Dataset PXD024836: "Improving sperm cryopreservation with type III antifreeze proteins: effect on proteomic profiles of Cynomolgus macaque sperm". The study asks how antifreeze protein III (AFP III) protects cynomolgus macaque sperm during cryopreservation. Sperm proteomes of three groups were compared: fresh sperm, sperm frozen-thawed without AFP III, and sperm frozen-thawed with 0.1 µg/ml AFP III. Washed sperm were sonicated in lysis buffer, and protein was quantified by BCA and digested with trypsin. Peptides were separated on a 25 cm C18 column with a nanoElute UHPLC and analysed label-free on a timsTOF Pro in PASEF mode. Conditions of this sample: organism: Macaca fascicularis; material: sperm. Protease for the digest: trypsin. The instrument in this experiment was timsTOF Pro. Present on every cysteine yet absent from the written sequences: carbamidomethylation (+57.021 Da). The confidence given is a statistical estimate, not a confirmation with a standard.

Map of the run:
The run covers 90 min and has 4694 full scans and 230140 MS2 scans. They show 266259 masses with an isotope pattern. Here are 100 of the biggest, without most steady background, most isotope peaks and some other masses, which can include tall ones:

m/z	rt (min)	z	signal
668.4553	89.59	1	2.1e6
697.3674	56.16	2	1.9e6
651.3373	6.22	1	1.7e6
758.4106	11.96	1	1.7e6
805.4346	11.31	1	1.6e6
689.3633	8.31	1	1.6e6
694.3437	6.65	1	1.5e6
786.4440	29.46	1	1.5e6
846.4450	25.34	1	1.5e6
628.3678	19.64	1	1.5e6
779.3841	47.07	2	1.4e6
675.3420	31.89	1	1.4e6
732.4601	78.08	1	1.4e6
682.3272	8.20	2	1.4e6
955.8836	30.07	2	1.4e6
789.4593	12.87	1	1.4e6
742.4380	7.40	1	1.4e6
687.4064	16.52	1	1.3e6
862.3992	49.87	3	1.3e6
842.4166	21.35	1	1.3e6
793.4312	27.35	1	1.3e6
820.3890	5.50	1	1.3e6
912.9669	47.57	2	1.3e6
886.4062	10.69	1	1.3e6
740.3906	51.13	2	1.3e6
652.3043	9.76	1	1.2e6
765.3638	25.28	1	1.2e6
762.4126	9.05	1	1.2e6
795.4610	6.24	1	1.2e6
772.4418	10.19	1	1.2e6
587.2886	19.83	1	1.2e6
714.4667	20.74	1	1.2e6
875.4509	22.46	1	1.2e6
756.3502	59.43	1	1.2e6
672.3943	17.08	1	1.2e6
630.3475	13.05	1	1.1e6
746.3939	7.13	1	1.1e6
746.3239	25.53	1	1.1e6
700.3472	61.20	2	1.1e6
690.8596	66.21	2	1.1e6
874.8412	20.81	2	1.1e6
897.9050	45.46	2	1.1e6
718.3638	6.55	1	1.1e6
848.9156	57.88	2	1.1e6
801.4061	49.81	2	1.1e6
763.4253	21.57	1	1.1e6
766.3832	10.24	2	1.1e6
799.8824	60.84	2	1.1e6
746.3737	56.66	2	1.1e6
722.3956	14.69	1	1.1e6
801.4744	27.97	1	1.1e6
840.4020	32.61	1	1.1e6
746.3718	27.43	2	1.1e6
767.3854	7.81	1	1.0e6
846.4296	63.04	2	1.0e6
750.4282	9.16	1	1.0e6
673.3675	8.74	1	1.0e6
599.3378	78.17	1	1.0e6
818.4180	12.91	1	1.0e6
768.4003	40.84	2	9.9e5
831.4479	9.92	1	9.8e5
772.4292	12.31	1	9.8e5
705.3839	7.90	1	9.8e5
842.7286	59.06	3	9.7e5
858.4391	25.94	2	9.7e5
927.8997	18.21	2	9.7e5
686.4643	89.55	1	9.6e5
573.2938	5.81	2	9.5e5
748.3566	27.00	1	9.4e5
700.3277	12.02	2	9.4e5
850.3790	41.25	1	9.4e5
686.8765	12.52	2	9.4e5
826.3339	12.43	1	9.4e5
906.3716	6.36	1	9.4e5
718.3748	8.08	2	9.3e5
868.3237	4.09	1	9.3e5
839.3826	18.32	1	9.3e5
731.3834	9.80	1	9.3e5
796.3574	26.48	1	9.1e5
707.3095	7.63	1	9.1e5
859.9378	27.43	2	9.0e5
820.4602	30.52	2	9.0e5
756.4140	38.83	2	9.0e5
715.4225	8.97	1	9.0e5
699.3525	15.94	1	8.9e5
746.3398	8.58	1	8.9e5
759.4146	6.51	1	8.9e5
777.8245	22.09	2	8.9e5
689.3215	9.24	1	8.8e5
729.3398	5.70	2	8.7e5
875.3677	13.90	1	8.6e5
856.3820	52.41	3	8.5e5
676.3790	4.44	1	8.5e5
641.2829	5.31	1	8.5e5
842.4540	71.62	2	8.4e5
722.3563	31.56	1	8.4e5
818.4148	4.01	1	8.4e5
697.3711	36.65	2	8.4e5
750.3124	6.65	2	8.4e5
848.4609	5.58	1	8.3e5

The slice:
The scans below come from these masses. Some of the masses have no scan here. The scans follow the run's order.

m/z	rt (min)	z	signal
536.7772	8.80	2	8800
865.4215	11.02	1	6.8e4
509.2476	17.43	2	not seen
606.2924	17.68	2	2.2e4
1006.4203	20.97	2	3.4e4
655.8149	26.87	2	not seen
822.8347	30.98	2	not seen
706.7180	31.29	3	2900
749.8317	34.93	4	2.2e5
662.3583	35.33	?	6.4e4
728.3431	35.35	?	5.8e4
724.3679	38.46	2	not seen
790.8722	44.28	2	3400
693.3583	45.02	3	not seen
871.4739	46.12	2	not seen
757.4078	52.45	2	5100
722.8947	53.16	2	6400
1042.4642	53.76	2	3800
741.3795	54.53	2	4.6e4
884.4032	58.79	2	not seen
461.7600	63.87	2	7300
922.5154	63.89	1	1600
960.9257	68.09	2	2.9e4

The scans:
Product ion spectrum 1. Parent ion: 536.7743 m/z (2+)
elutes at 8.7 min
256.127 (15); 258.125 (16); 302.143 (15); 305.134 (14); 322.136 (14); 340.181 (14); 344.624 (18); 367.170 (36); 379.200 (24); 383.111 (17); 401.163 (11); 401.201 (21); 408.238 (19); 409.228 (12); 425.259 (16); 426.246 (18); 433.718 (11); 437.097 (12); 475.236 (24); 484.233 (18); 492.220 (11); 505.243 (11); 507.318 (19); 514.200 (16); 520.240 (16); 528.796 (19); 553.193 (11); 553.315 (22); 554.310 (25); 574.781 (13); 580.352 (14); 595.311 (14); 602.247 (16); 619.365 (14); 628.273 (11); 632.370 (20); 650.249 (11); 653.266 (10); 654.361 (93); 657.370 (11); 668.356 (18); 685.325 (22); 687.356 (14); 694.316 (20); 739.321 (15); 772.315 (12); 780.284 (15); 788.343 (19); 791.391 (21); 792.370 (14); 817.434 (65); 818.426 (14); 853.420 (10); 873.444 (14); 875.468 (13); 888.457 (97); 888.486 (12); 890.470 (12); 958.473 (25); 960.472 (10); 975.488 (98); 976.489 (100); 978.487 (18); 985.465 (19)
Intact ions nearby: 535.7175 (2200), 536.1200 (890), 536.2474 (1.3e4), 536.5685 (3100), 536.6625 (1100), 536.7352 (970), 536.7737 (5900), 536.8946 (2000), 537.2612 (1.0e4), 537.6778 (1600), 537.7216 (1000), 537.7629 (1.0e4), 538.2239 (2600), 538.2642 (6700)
What it could be: {"PSAYTQHLR": "99%"}
Explained peaks:
- 425.26: y3
- 553.32: y4
- 654.36: y5
- 817.43: y6
- 888.46: y7
- 975.49: y8
- 256.13: b3
- 520.24: b5
- 408.24: y3-NH3
- 958.47: y8-NH3
- 322.14: int. SAY
- 367.17: int. TQH
- 976.49: y8 isotope

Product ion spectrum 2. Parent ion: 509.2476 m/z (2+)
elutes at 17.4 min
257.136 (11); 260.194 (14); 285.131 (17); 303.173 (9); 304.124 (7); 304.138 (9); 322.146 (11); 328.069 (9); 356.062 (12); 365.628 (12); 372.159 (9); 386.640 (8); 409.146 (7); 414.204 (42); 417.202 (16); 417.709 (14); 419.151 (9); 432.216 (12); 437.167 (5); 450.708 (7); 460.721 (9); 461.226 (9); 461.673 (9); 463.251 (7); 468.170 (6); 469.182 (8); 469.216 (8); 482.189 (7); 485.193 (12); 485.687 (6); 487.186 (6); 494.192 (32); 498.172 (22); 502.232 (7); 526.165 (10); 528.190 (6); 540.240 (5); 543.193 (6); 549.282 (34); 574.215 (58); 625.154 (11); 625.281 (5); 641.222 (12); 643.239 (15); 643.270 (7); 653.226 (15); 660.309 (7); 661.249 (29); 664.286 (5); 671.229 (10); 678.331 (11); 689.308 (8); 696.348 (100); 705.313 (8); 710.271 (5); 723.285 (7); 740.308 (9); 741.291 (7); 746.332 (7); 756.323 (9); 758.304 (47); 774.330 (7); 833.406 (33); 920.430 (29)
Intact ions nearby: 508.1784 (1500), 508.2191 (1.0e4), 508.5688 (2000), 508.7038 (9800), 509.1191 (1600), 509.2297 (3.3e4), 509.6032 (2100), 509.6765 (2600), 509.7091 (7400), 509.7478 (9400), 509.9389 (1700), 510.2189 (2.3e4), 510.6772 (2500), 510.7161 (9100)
What it could be: {"PSHFSSDLK": "99%"}
Explained peaks:
- 260.19: y2
- 549.28: y5
- 696.35: y6
- 833.41: y7
- 417.20: y7++
- 920.43: y8
- 460.72: y8++
- 322.15: b3
- 469.22: b4
- 643.27: b6
- 758.30: b7
- 678.33: y6-H2O
- 304.14: b3-H2O
- 461.23: y8++ isotope

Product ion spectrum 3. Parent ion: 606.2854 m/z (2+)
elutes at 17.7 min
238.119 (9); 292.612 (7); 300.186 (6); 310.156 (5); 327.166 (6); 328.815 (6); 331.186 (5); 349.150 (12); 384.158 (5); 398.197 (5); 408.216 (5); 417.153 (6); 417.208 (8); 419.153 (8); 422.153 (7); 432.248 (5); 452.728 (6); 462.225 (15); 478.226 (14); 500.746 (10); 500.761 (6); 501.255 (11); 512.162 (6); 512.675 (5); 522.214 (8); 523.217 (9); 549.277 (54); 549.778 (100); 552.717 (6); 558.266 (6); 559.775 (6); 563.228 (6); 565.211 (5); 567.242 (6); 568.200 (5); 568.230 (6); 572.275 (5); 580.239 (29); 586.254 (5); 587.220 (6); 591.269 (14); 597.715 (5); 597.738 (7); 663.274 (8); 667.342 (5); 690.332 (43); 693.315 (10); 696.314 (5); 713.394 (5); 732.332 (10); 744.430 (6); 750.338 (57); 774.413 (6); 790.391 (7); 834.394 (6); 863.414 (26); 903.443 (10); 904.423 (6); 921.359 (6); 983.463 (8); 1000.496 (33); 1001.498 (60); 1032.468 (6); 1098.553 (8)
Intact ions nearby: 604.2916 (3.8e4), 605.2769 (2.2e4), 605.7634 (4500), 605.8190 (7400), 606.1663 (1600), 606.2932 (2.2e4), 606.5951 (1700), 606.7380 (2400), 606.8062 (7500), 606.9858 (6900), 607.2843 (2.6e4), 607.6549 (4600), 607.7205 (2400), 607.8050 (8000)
What it could be: {"YGQLGLGTDCK": "99%"}
Explained peaks:
- 523.22: y4
- 580.24: y5
- 693.32: y6
- 750.34: y7
- 863.41: y8
- 349.15: b3
- 462.23: b4
- 790.39: b8
- 732.33: y7-H2O
- 501.26: b5-H2O

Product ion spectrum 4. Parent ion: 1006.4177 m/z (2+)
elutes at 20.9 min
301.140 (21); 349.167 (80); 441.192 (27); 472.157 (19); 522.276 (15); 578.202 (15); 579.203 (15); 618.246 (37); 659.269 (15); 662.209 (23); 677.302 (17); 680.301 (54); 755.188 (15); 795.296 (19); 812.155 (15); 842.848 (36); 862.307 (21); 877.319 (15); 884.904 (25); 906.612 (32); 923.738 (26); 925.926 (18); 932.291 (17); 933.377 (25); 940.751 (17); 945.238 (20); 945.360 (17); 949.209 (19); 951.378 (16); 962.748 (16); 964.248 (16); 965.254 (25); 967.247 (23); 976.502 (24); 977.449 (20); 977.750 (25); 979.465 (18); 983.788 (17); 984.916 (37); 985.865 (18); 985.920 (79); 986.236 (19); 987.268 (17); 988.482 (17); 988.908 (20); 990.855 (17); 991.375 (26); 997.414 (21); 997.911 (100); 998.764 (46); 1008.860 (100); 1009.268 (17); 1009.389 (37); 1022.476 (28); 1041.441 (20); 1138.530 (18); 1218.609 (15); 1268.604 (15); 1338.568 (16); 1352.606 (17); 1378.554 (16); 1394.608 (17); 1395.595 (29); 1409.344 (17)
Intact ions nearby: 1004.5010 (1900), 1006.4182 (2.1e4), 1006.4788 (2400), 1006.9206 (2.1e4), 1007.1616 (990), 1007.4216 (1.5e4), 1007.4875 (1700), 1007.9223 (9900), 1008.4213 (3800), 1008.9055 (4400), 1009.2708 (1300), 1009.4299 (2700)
What it could be: no confident match

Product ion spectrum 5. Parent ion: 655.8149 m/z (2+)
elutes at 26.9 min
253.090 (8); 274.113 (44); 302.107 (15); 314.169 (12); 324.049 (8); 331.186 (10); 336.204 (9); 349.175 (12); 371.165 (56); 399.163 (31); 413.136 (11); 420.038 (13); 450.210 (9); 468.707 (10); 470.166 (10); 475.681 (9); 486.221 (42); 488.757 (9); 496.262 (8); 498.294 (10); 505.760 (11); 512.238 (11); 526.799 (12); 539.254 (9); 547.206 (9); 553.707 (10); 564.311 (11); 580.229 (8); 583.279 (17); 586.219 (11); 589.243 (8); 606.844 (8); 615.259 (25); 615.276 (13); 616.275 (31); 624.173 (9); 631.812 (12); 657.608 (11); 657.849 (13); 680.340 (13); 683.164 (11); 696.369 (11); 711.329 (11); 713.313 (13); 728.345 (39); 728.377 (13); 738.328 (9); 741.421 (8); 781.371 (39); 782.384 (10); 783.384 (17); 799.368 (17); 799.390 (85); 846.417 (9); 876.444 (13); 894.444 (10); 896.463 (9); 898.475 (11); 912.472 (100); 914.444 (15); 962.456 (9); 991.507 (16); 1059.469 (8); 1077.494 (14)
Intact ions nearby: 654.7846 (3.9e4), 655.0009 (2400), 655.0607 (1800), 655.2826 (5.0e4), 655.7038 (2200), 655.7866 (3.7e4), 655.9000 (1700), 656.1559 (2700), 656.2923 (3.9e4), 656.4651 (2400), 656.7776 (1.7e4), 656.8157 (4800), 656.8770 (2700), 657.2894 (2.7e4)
What it could be: {"GD[-18.0106]FPIALEHDSK": "55%", "something unlisted": "45%"}
Explained peaks:
- 349.18: y3
- 486.22: y4
- 615.28: y5
- 728.35: y6
- 799.39: y7
- 912.47: y8
- 302.11: b3
- 399.16: b4
- 512.24: b5
- 583.28: b6
- 696.37: b7
- 962.46: b9
- 1077.49: b10
- 539.25: b10++
- 711.33: y6-NH3
- 781.37: y7-H2O
- 991.51: y9-H2O
- 496.26: y9-H2O++
- 1059.47: b10-H2O
- 274.11: a3
- 253.09: int. HD
- 314.17: int. ALE

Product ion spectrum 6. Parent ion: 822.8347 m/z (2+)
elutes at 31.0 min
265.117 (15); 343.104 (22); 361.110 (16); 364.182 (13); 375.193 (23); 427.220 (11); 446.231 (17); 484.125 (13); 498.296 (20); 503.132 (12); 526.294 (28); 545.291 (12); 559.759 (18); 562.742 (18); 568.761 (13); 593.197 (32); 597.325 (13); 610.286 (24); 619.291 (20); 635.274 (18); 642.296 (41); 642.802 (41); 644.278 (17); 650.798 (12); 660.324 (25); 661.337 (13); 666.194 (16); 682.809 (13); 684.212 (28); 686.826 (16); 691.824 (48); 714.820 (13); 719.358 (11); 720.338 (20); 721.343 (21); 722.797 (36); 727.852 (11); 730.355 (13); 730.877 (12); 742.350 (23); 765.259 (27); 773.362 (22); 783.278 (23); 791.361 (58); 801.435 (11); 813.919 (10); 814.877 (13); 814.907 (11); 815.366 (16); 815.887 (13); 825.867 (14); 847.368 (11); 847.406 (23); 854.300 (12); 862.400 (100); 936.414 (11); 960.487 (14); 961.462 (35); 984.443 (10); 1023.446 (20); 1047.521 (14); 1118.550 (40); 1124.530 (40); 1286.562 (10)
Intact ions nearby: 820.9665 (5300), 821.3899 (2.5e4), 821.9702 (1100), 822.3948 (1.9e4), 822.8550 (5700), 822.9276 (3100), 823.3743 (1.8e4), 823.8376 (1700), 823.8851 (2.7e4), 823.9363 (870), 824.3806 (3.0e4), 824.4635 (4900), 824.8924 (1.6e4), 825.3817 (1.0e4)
What it could be: {"EACCYVAMDVAAER": "99%"}
Explained peaks:
- 375.19: y3
- 446.23: y4
- 545.29: y5
- 660.32: y6
- 791.36: y7
- 862.40: y8
- 961.46: y9
- 1124.53: y10
- 722.80: y12++
- 361.11: b3
- 684.21: b5
- 783.28: b6
- 854.30: b7
- 773.36: y7-H2O
- 343.10: b3-H2O
- 503.13: b4-H2O
- 666.19: b5-H2O
- 765.26: b6-H2O
- 484.13: int. CCY

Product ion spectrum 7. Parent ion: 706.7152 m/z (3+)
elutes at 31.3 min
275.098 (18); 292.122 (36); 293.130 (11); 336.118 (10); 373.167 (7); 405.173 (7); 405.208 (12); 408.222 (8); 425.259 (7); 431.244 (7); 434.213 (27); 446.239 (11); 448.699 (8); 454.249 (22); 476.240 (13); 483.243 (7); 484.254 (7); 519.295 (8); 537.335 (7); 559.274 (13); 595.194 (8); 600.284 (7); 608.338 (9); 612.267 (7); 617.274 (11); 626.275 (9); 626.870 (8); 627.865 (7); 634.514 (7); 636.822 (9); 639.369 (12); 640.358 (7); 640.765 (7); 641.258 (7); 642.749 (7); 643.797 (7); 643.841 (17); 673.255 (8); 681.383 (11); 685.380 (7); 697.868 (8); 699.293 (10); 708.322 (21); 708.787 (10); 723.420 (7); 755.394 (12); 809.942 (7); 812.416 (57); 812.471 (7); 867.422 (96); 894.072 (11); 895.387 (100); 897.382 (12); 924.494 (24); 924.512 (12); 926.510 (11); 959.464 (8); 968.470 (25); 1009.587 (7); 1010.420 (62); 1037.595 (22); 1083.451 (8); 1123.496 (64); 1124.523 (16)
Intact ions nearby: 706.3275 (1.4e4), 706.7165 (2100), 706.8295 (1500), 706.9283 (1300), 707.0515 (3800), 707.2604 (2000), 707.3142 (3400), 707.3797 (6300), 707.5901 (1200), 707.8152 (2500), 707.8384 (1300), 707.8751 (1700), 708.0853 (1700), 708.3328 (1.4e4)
What it could be: {"AATEKPIVNIITPSHIEER": "90%"}
Explained peaks:
- 867.42: y7
- 434.21: y7++
- 968.47: y8
- 373.17: b4
- 924.51: b9
- 1037.60: b10
- 519.30: b10++
- 476.24: y8-NH3++
- 483.24: b5-H2O
- 454.25: b9-NH3++
- 1009.59: a10
- 537.34: int. PIVNI

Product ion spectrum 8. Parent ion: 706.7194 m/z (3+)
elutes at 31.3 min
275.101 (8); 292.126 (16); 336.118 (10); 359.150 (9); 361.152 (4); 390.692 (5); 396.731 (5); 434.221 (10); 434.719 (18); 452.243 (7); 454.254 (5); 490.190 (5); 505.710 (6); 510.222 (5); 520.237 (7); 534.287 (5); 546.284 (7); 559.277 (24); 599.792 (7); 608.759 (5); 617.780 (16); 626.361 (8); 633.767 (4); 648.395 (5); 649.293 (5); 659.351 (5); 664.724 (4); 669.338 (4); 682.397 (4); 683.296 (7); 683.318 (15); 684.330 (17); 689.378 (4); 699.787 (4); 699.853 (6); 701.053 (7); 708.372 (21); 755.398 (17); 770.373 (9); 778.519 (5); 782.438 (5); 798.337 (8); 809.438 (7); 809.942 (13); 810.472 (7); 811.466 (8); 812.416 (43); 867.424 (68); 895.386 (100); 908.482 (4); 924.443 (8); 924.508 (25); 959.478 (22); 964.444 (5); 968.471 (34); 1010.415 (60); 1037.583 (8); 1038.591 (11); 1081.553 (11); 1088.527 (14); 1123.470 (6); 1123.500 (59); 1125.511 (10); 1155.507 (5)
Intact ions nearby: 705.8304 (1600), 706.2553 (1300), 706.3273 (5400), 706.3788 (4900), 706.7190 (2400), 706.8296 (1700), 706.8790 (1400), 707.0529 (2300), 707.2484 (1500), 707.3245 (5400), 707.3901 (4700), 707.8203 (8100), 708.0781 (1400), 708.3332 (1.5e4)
The same precursor as scan 7 and at about the same time. The peaks in common include that scan's b9, b10, y7, y7++ and y8.
What it could be: {"AATEKPIVNIITPSHIEER": "90%"}
Explained peaks:
- 546.28: y4
- 770.37: y6
- 867.42: y7
- 434.22: y7++
- 968.47: y8
- 1081.55: y9
- 809.44: y14++
- 810.47: b8
- 924.51: b9
- 1037.58: b10
- 626.36: b12++
- 396.73: b8-H2O++

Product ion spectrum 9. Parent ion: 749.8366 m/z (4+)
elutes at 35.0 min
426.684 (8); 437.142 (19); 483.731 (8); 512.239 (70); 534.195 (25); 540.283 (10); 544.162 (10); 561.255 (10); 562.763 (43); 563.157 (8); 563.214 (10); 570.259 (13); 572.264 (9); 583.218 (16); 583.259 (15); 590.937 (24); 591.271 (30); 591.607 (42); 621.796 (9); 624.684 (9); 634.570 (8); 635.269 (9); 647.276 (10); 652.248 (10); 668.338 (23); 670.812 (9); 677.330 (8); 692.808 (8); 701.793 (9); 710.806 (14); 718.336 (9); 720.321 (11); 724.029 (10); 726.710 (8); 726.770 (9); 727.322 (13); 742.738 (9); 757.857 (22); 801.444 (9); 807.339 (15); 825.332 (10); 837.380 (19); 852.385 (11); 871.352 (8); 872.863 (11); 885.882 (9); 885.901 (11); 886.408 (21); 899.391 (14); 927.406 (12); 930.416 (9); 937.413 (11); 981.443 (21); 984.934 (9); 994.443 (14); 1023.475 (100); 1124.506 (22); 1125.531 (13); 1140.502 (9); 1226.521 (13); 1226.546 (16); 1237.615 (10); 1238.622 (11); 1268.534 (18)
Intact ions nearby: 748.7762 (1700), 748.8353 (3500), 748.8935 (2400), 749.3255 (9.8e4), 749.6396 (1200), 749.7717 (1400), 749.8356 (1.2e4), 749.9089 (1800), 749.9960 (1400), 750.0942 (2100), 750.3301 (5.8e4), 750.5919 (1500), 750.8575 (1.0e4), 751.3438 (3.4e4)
What it could be: {"GTGPTCSHVIESPCFELTPEEQHVER": "90%"}
Explained peaks:
- 540.28: y4
- 668.34: y5
- 1023.48: y8
- 512.24: y8++
- 1124.51: y9
- 562.76: y9++
- 1237.62: y10
- 837.38: y13++
- 885.90: y14++
- 590.94: y14+++
- 570.26: b11++
- 1226.55: b12
- 984.93: y16-H2O++
- 561.26: b11-H2O++
- 871.35: b16-H2O++
- 437.14: int. CFE
- 534.20: int. PCFE
- 647.28: int. PCFEL
- 720.32: int. PEEQHV
- 591.27: y14+++ isotope
- 591.61: y14+++ 2nd isotope
- 886.41: y14++ isotope
- 1238.62: y10 isotope

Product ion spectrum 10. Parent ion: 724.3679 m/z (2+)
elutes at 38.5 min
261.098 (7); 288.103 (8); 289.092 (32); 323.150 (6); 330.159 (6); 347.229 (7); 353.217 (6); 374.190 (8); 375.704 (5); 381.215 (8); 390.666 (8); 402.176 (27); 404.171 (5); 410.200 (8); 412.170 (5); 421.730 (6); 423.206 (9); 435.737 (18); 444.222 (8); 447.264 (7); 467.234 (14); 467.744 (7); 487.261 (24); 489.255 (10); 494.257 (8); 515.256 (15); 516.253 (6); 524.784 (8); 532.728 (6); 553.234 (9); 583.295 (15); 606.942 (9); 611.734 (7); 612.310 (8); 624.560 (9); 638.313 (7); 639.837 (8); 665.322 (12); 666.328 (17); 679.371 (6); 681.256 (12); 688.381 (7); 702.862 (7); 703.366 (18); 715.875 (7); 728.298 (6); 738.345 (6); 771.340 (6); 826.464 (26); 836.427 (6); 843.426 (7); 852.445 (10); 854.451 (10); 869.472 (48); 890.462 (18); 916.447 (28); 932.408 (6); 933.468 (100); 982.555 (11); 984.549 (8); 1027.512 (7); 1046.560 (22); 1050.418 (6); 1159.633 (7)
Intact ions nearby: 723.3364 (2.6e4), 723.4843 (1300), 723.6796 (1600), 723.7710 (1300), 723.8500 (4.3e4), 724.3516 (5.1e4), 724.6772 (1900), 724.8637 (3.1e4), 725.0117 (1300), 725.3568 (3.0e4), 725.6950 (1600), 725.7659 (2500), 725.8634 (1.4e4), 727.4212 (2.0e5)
What it could be: {"GACLLPK[+43.0058]IETM[+15.9949]R": "90%"}
Explained peaks:
- 423.21: y3
- 665.32: y5
- 836.43: y6
- 933.47: y7
- 467.23: y7++
- 1046.56: y8
- 1159.63: y9
- 289.09: b3
- 402.18: b4
- 515.26: b5
- 612.31: b6
- 410.20: y6-NH3++
- 869.47: y7-CH4SO
- 916.45: y7-NH3
- 982.56: y8-CH4SO
- 261.10: a3
- 487.26: a5

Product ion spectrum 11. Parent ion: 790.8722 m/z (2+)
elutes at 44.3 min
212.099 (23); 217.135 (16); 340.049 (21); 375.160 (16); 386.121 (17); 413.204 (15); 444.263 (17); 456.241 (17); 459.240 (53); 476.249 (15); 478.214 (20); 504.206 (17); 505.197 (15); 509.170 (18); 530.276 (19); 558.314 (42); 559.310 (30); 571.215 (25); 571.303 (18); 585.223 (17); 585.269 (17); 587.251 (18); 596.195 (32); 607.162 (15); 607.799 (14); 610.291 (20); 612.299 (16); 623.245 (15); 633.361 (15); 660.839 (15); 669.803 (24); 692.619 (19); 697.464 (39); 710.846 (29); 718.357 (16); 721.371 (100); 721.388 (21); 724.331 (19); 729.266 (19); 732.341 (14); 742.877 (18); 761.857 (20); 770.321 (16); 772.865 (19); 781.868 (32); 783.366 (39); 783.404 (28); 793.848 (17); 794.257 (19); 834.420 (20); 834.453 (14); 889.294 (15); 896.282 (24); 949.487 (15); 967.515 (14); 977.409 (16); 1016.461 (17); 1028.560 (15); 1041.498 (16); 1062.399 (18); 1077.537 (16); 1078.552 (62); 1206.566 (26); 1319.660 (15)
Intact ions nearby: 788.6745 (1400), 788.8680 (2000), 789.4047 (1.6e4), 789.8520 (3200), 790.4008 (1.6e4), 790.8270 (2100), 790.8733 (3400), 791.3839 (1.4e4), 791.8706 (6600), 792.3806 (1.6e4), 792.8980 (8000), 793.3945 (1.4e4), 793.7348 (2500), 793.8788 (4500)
What it could be: {"CTLEQDLYVFHR": "99%"}
Explained peaks:
- 459.24: y3
- 558.31: y4
- 721.37: y5
- 834.45: y6
- 949.49: y7
- 1077.54: y8
- 1206.57: y9
- 1319.66: y10
- 504.21: b4
- 781.87: p-H2O++

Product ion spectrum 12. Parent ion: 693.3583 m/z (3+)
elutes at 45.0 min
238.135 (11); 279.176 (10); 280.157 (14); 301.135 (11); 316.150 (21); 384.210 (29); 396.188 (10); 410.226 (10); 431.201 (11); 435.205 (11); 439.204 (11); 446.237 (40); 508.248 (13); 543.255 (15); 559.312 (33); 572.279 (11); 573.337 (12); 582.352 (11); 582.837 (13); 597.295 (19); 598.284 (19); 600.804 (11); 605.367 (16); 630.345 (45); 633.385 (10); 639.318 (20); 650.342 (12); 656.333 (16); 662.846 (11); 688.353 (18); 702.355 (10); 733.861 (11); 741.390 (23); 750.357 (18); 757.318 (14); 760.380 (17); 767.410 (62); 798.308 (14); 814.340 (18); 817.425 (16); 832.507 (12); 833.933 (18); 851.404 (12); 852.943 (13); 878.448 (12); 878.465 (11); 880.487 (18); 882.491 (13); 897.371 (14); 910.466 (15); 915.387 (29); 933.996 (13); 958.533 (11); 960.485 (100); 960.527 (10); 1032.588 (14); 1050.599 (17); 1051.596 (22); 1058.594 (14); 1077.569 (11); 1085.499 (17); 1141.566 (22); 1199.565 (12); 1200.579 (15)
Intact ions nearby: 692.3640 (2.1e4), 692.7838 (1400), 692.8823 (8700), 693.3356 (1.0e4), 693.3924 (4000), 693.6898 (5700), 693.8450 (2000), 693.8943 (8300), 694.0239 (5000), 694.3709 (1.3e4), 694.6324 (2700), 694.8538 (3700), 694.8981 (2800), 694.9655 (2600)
What it could be: {"QT[-18.0106]ISNACGTIGLIHAIANNK": "70%", "QTIS[-18.0106]NACGTIGLIHAIANNK": "15%", "something unlisted": "15%"}
Explained peaks (best match):
- 446.24: y4
- 559.31: y5
- 280.16: y5++
- 630.35: y6
- 767.41: y7
- 384.21: y7++
- 880.49: y8
- 1050.60: y10
- 582.35: y11++
- 741.39: y14++
- 833.93: y16++
- 934.00: y18++
- 597.30: b6
- 757.32: b7
- 814.34: b8
- 915.39: b9
- 1085.50: b11
- 760.38: b15++
- 508.25: b5-H2O
- 897.37: b9-H2O
- 1051.60: y10 isotope

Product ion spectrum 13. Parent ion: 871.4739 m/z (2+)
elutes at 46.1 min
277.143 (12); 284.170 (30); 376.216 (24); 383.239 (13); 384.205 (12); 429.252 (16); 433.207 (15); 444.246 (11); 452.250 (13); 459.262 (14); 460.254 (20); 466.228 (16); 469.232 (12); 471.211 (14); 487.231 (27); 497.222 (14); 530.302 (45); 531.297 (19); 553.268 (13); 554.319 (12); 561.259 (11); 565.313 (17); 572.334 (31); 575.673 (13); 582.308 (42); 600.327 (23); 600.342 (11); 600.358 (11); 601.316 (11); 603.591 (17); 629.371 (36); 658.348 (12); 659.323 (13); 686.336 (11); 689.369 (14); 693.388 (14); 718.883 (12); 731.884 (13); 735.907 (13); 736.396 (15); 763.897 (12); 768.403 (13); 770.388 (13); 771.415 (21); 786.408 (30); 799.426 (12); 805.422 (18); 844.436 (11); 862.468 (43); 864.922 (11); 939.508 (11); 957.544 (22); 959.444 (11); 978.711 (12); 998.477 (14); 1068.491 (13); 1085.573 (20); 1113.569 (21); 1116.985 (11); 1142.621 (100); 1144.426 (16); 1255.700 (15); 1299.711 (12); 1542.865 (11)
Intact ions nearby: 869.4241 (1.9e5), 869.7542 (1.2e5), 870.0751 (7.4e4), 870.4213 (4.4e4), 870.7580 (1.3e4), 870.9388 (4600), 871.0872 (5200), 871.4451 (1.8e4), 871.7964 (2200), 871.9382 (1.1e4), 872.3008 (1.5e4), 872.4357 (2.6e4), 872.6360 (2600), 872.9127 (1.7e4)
What it could be: {"VTASQLGQTNLVFVHK": "99%"}
Explained peaks:
- 284.17: y2
- 383.24: y3
- 530.30: y4
- 629.37: y5
- 957.54: y8
- 1142.62: y10
- 1255.70: y11
- 735.91: y13++
- 771.42: y14++
- 600.34: b6
- 1113.57: b11
- 469.23: b5-H2O
- 582.31: b6-H2O
- 572.33: a6
- 862.47: p-H2O++

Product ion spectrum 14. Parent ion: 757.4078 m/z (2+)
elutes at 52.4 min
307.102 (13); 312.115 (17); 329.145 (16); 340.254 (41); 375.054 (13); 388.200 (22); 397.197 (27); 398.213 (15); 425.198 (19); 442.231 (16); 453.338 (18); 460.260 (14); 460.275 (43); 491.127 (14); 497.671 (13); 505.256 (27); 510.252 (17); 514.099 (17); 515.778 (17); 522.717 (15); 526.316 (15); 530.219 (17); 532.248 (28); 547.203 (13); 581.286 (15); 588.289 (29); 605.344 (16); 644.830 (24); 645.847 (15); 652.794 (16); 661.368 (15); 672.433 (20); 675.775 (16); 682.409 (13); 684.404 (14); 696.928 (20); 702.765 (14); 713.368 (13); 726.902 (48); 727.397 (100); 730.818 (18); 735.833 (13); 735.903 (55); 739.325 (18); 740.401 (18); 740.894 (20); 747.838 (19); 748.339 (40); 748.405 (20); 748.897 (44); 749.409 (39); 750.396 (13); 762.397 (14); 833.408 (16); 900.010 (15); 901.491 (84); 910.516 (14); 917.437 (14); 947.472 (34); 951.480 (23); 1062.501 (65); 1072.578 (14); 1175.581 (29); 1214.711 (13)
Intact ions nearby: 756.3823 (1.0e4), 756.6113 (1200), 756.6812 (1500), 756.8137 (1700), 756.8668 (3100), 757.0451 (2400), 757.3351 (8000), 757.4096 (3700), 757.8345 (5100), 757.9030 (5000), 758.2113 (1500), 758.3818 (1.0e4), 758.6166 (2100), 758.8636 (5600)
What it could be: {"QEALK[+43.0058]NDLVEALK": "30%", "something unlisted": "70%"}
Explained peaks:
- 460.28: y4
- 672.43: y6
- 901.49: y8
- 1072.58: y9
- 329.15: b3
- 442.23: b4
- 312.12: b3-NH3
- 425.20: b4-NH3
- 748.41: p-H2O++
- 748.90: p-NH3++

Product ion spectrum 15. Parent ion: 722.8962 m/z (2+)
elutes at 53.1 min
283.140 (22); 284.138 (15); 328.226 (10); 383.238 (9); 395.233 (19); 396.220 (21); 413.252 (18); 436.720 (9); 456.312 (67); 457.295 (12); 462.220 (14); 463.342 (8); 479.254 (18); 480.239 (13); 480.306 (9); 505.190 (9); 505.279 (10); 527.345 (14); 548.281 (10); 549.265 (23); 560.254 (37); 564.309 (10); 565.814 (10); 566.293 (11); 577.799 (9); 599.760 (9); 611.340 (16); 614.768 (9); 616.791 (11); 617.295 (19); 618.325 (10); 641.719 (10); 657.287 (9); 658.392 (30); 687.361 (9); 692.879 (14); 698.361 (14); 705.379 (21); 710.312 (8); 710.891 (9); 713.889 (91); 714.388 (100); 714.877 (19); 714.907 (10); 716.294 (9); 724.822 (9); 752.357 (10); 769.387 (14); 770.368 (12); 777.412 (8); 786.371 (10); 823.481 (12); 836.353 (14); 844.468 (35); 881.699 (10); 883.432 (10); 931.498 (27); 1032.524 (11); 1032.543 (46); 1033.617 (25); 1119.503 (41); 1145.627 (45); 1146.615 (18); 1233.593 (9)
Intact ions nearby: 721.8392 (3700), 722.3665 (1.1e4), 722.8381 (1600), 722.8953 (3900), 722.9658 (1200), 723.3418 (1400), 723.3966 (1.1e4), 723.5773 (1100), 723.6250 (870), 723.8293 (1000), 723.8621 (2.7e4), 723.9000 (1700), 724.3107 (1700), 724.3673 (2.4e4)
What it could be: {"QK[+43.0058]ITSWMAPIVK": "90%"}
Explained peaks:
- 456.31: y4
- 527.35: y5
- 658.39: y6
- 844.47: y7
- 931.50: y8
- 1032.54: y9
- 1145.63: y10
- 413.25: b3
- 564.31: y10-H2O++
- 283.14: b2-NH3
- 395.23: b3-H2O
- 396.22: b3-NH3
- 769.39: b6-H2O
- 770.37: b6-NH3
- 713.89: p-H2O++
- 714.39: p-NH3++

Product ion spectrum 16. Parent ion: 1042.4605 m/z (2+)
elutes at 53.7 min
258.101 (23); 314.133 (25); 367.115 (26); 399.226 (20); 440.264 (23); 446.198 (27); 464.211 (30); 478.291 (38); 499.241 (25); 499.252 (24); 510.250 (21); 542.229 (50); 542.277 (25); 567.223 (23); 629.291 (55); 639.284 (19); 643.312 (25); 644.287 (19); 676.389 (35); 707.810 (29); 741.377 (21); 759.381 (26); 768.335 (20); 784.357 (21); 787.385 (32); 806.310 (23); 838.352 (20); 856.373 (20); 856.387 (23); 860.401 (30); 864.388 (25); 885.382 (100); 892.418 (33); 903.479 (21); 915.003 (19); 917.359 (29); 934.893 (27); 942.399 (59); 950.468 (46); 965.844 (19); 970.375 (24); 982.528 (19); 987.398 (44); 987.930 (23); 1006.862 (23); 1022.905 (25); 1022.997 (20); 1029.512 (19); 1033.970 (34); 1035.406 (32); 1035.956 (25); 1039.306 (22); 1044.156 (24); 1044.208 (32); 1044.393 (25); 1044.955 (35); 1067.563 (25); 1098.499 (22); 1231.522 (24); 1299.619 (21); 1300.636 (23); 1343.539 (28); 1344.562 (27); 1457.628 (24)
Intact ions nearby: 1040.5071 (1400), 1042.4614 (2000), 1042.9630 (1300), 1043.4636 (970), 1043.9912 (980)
What it could be: {"LSNPSELDELMSEEAYEK": "60%", "something unlisted": "40%"}
Explained peaks:
- 510.25: y4
- 639.28: y5
- 768.34: y6
- 1343.54: y11
- 885.38: y15++
- 942.40: y16++
- 499.25: b5
- 741.38: b7
- 856.39: b8
- 838.35: y7-NH3
- 784.36: y13-H2O++
- 1033.97: p-NH3++

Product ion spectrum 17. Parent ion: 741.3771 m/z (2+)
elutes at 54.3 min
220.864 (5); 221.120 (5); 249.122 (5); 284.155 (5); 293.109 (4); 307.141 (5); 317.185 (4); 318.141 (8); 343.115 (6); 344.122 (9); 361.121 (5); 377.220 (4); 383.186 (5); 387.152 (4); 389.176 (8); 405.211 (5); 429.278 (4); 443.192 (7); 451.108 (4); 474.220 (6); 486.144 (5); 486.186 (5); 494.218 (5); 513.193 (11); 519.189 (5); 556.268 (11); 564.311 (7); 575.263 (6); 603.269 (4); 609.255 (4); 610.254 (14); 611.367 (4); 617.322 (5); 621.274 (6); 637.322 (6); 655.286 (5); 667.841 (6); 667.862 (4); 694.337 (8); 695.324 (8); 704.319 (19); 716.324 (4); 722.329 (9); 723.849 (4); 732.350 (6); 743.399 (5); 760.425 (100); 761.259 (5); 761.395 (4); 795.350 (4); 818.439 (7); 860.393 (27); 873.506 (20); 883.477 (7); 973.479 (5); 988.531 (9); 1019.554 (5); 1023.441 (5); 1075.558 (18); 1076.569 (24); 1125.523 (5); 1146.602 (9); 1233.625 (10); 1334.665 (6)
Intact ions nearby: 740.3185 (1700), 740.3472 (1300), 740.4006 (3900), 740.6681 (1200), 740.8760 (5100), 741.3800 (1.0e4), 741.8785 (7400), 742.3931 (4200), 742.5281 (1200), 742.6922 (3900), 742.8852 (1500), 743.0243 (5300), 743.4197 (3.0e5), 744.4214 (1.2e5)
What it could be: {"FTSASDIPVEFIR": "99%"}
Explained peaks:
- 564.31: y4
- 760.43: y6
- 873.51: y7
- 988.53: y8
- 1075.56: y9
- 1146.60: y10
- 1233.63: y11
- 617.32: y11++
- 1334.67: y12
- 667.84: y12++
- 249.12: b2
- 494.22: b5
- 609.26: b6
- 722.33: b7
- 743.40: y6-NH3
- 318.14: b3-H2O
- 389.18: b4-H2O
- 704.32: b7-H2O
- 1076.57: y9 isotope

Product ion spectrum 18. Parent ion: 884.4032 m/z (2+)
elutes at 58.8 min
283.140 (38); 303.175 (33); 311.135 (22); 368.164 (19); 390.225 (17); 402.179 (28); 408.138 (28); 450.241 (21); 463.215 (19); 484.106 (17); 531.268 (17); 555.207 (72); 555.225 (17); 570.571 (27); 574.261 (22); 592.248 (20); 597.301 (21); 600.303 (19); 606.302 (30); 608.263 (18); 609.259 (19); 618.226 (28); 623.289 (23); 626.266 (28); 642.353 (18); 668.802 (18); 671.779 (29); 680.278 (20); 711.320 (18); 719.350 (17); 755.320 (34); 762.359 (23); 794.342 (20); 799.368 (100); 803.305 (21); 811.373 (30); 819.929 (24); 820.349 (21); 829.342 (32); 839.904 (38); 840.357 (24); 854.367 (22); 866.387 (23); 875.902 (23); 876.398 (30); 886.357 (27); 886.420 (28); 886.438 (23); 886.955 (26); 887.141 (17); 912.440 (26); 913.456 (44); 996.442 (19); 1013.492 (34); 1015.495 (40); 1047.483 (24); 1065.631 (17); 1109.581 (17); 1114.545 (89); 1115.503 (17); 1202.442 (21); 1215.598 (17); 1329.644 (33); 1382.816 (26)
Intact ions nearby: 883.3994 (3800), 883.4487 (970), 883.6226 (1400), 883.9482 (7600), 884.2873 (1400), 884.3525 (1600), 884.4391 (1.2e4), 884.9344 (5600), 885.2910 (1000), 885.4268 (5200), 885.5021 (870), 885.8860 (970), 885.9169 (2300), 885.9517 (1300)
What it could be: {"FYEDVTTLYEGFQR": "99%"}
Explained peaks:
- 303.18: y2
- 450.24: y3
- 799.37: y6
- 912.44: y7
- 1013.49: y8
- 1114.55: y9
- 311.14: b2
- 555.21: b4
- 755.32: b6
- 283.14: a2
- 875.90: p-NH3++
- 408.14: int. YED
- 463.22: int. LYEG
- 876.40: p-NH3++ isotope

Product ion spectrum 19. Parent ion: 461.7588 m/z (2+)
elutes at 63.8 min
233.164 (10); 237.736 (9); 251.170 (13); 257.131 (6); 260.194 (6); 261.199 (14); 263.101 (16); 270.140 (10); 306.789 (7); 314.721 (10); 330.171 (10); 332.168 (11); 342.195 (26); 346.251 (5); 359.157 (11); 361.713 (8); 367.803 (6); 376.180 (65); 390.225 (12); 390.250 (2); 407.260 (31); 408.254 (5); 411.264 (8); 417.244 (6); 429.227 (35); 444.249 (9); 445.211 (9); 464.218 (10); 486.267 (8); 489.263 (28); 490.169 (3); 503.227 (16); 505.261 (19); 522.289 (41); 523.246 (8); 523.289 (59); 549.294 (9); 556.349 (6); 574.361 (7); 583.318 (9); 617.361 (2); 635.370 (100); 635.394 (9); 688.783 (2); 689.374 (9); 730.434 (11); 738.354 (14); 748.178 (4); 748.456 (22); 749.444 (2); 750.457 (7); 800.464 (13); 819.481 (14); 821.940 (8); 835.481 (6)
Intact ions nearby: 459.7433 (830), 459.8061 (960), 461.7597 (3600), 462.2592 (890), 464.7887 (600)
What it could be: {"SSLLDFLK": "99%"}
Explained peaks:
- 260.19: y2
- 407.26: y3
- 522.29: y4
- 635.37: y5
- 748.46: y6
- 835.48: y7
- 505.26: y4-NH3
- 617.36: y5-H2O
- 730.43: y6-H2O
- 270.14: b3-H2O
- 376.18: int. LDF
- 429.23: int. SLLD
- 489.26: int. LLDF

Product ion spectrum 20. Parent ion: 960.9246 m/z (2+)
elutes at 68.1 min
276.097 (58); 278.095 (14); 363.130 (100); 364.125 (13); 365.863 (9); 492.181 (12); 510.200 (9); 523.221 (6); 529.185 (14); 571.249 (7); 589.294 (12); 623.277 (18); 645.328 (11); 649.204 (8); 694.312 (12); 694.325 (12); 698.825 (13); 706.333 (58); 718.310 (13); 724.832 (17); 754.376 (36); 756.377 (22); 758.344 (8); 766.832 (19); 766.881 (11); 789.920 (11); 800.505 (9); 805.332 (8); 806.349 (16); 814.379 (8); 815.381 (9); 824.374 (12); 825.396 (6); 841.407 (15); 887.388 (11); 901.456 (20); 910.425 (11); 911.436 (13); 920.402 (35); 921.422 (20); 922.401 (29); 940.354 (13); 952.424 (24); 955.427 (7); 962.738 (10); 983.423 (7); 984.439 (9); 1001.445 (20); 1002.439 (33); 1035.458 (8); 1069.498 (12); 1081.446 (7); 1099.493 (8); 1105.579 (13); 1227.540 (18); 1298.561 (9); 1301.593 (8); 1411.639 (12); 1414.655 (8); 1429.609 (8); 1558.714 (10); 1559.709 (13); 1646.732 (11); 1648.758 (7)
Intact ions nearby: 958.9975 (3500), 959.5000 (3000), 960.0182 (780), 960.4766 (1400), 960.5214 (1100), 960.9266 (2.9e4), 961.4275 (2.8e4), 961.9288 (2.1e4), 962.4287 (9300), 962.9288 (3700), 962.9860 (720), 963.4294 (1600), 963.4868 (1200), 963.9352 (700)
What it could be: {"LHDQLFSCPEALFSPC": "99%"}
Explained peaks:
- 276.10: y2
- 363.13: y3
- 510.20: y4
- 623.28: y5
- 694.33: y6
- 920.40: y8
- 754.38: b6
- 841.41: b7
- 1001.45: b8
- 1227.54: b10
- 1298.56: b11
- 1411.64: b12
- 706.33: b12++
- 1558.71: b13
- 492.18: y4-H2O
- 805.33: y7-H2O
- 589.29: b5-H2O
- 824.37: b7-NH3
- 983.42: b8-H2O
- 1081.45: b9-NH3
- 814.38: b14-H2O++
- 952.42: p-NH3++
- 1559.71: b13 isotope

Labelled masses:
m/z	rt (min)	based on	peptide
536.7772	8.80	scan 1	PSAYTQHLR
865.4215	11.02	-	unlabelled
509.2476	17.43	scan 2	PSHFSSDLK
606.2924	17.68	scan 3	YGQLGLGTDCK
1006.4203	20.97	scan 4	unlabelled
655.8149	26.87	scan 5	GD[-18.0106]FPIALEHDSK (uncertain)
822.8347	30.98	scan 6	EACCYVAMDVAAER
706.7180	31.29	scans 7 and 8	AATEKPIVNIITPSHIEER
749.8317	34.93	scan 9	GTGPTCSHVIESPCFELTPEEQHVER
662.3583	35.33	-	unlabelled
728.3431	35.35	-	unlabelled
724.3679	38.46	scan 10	GACLLPK[+43.0058]IETM[+15.9949]R
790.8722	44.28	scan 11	CTLEQDLYVFHR
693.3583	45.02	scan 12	QT[-18.0106]ISNACGTIGLIHAIANNK (site uncertain)
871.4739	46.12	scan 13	VTASQLGQTNLVFVHK
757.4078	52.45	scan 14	QEALK[+43.0058]NDLVEALK (only a guess)
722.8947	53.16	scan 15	QK[+43.0058]ITSWMAPIVK
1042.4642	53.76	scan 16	LSNPSELDELMSEEAYEK (uncertain)
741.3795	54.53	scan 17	FTSASDIPVEFIR
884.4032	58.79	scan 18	FYEDVTTLYEGFQR
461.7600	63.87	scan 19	SSLLDFLK
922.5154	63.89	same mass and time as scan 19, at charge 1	SSLLDFLK
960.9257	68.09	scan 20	LHDQLFSCPEALFSPC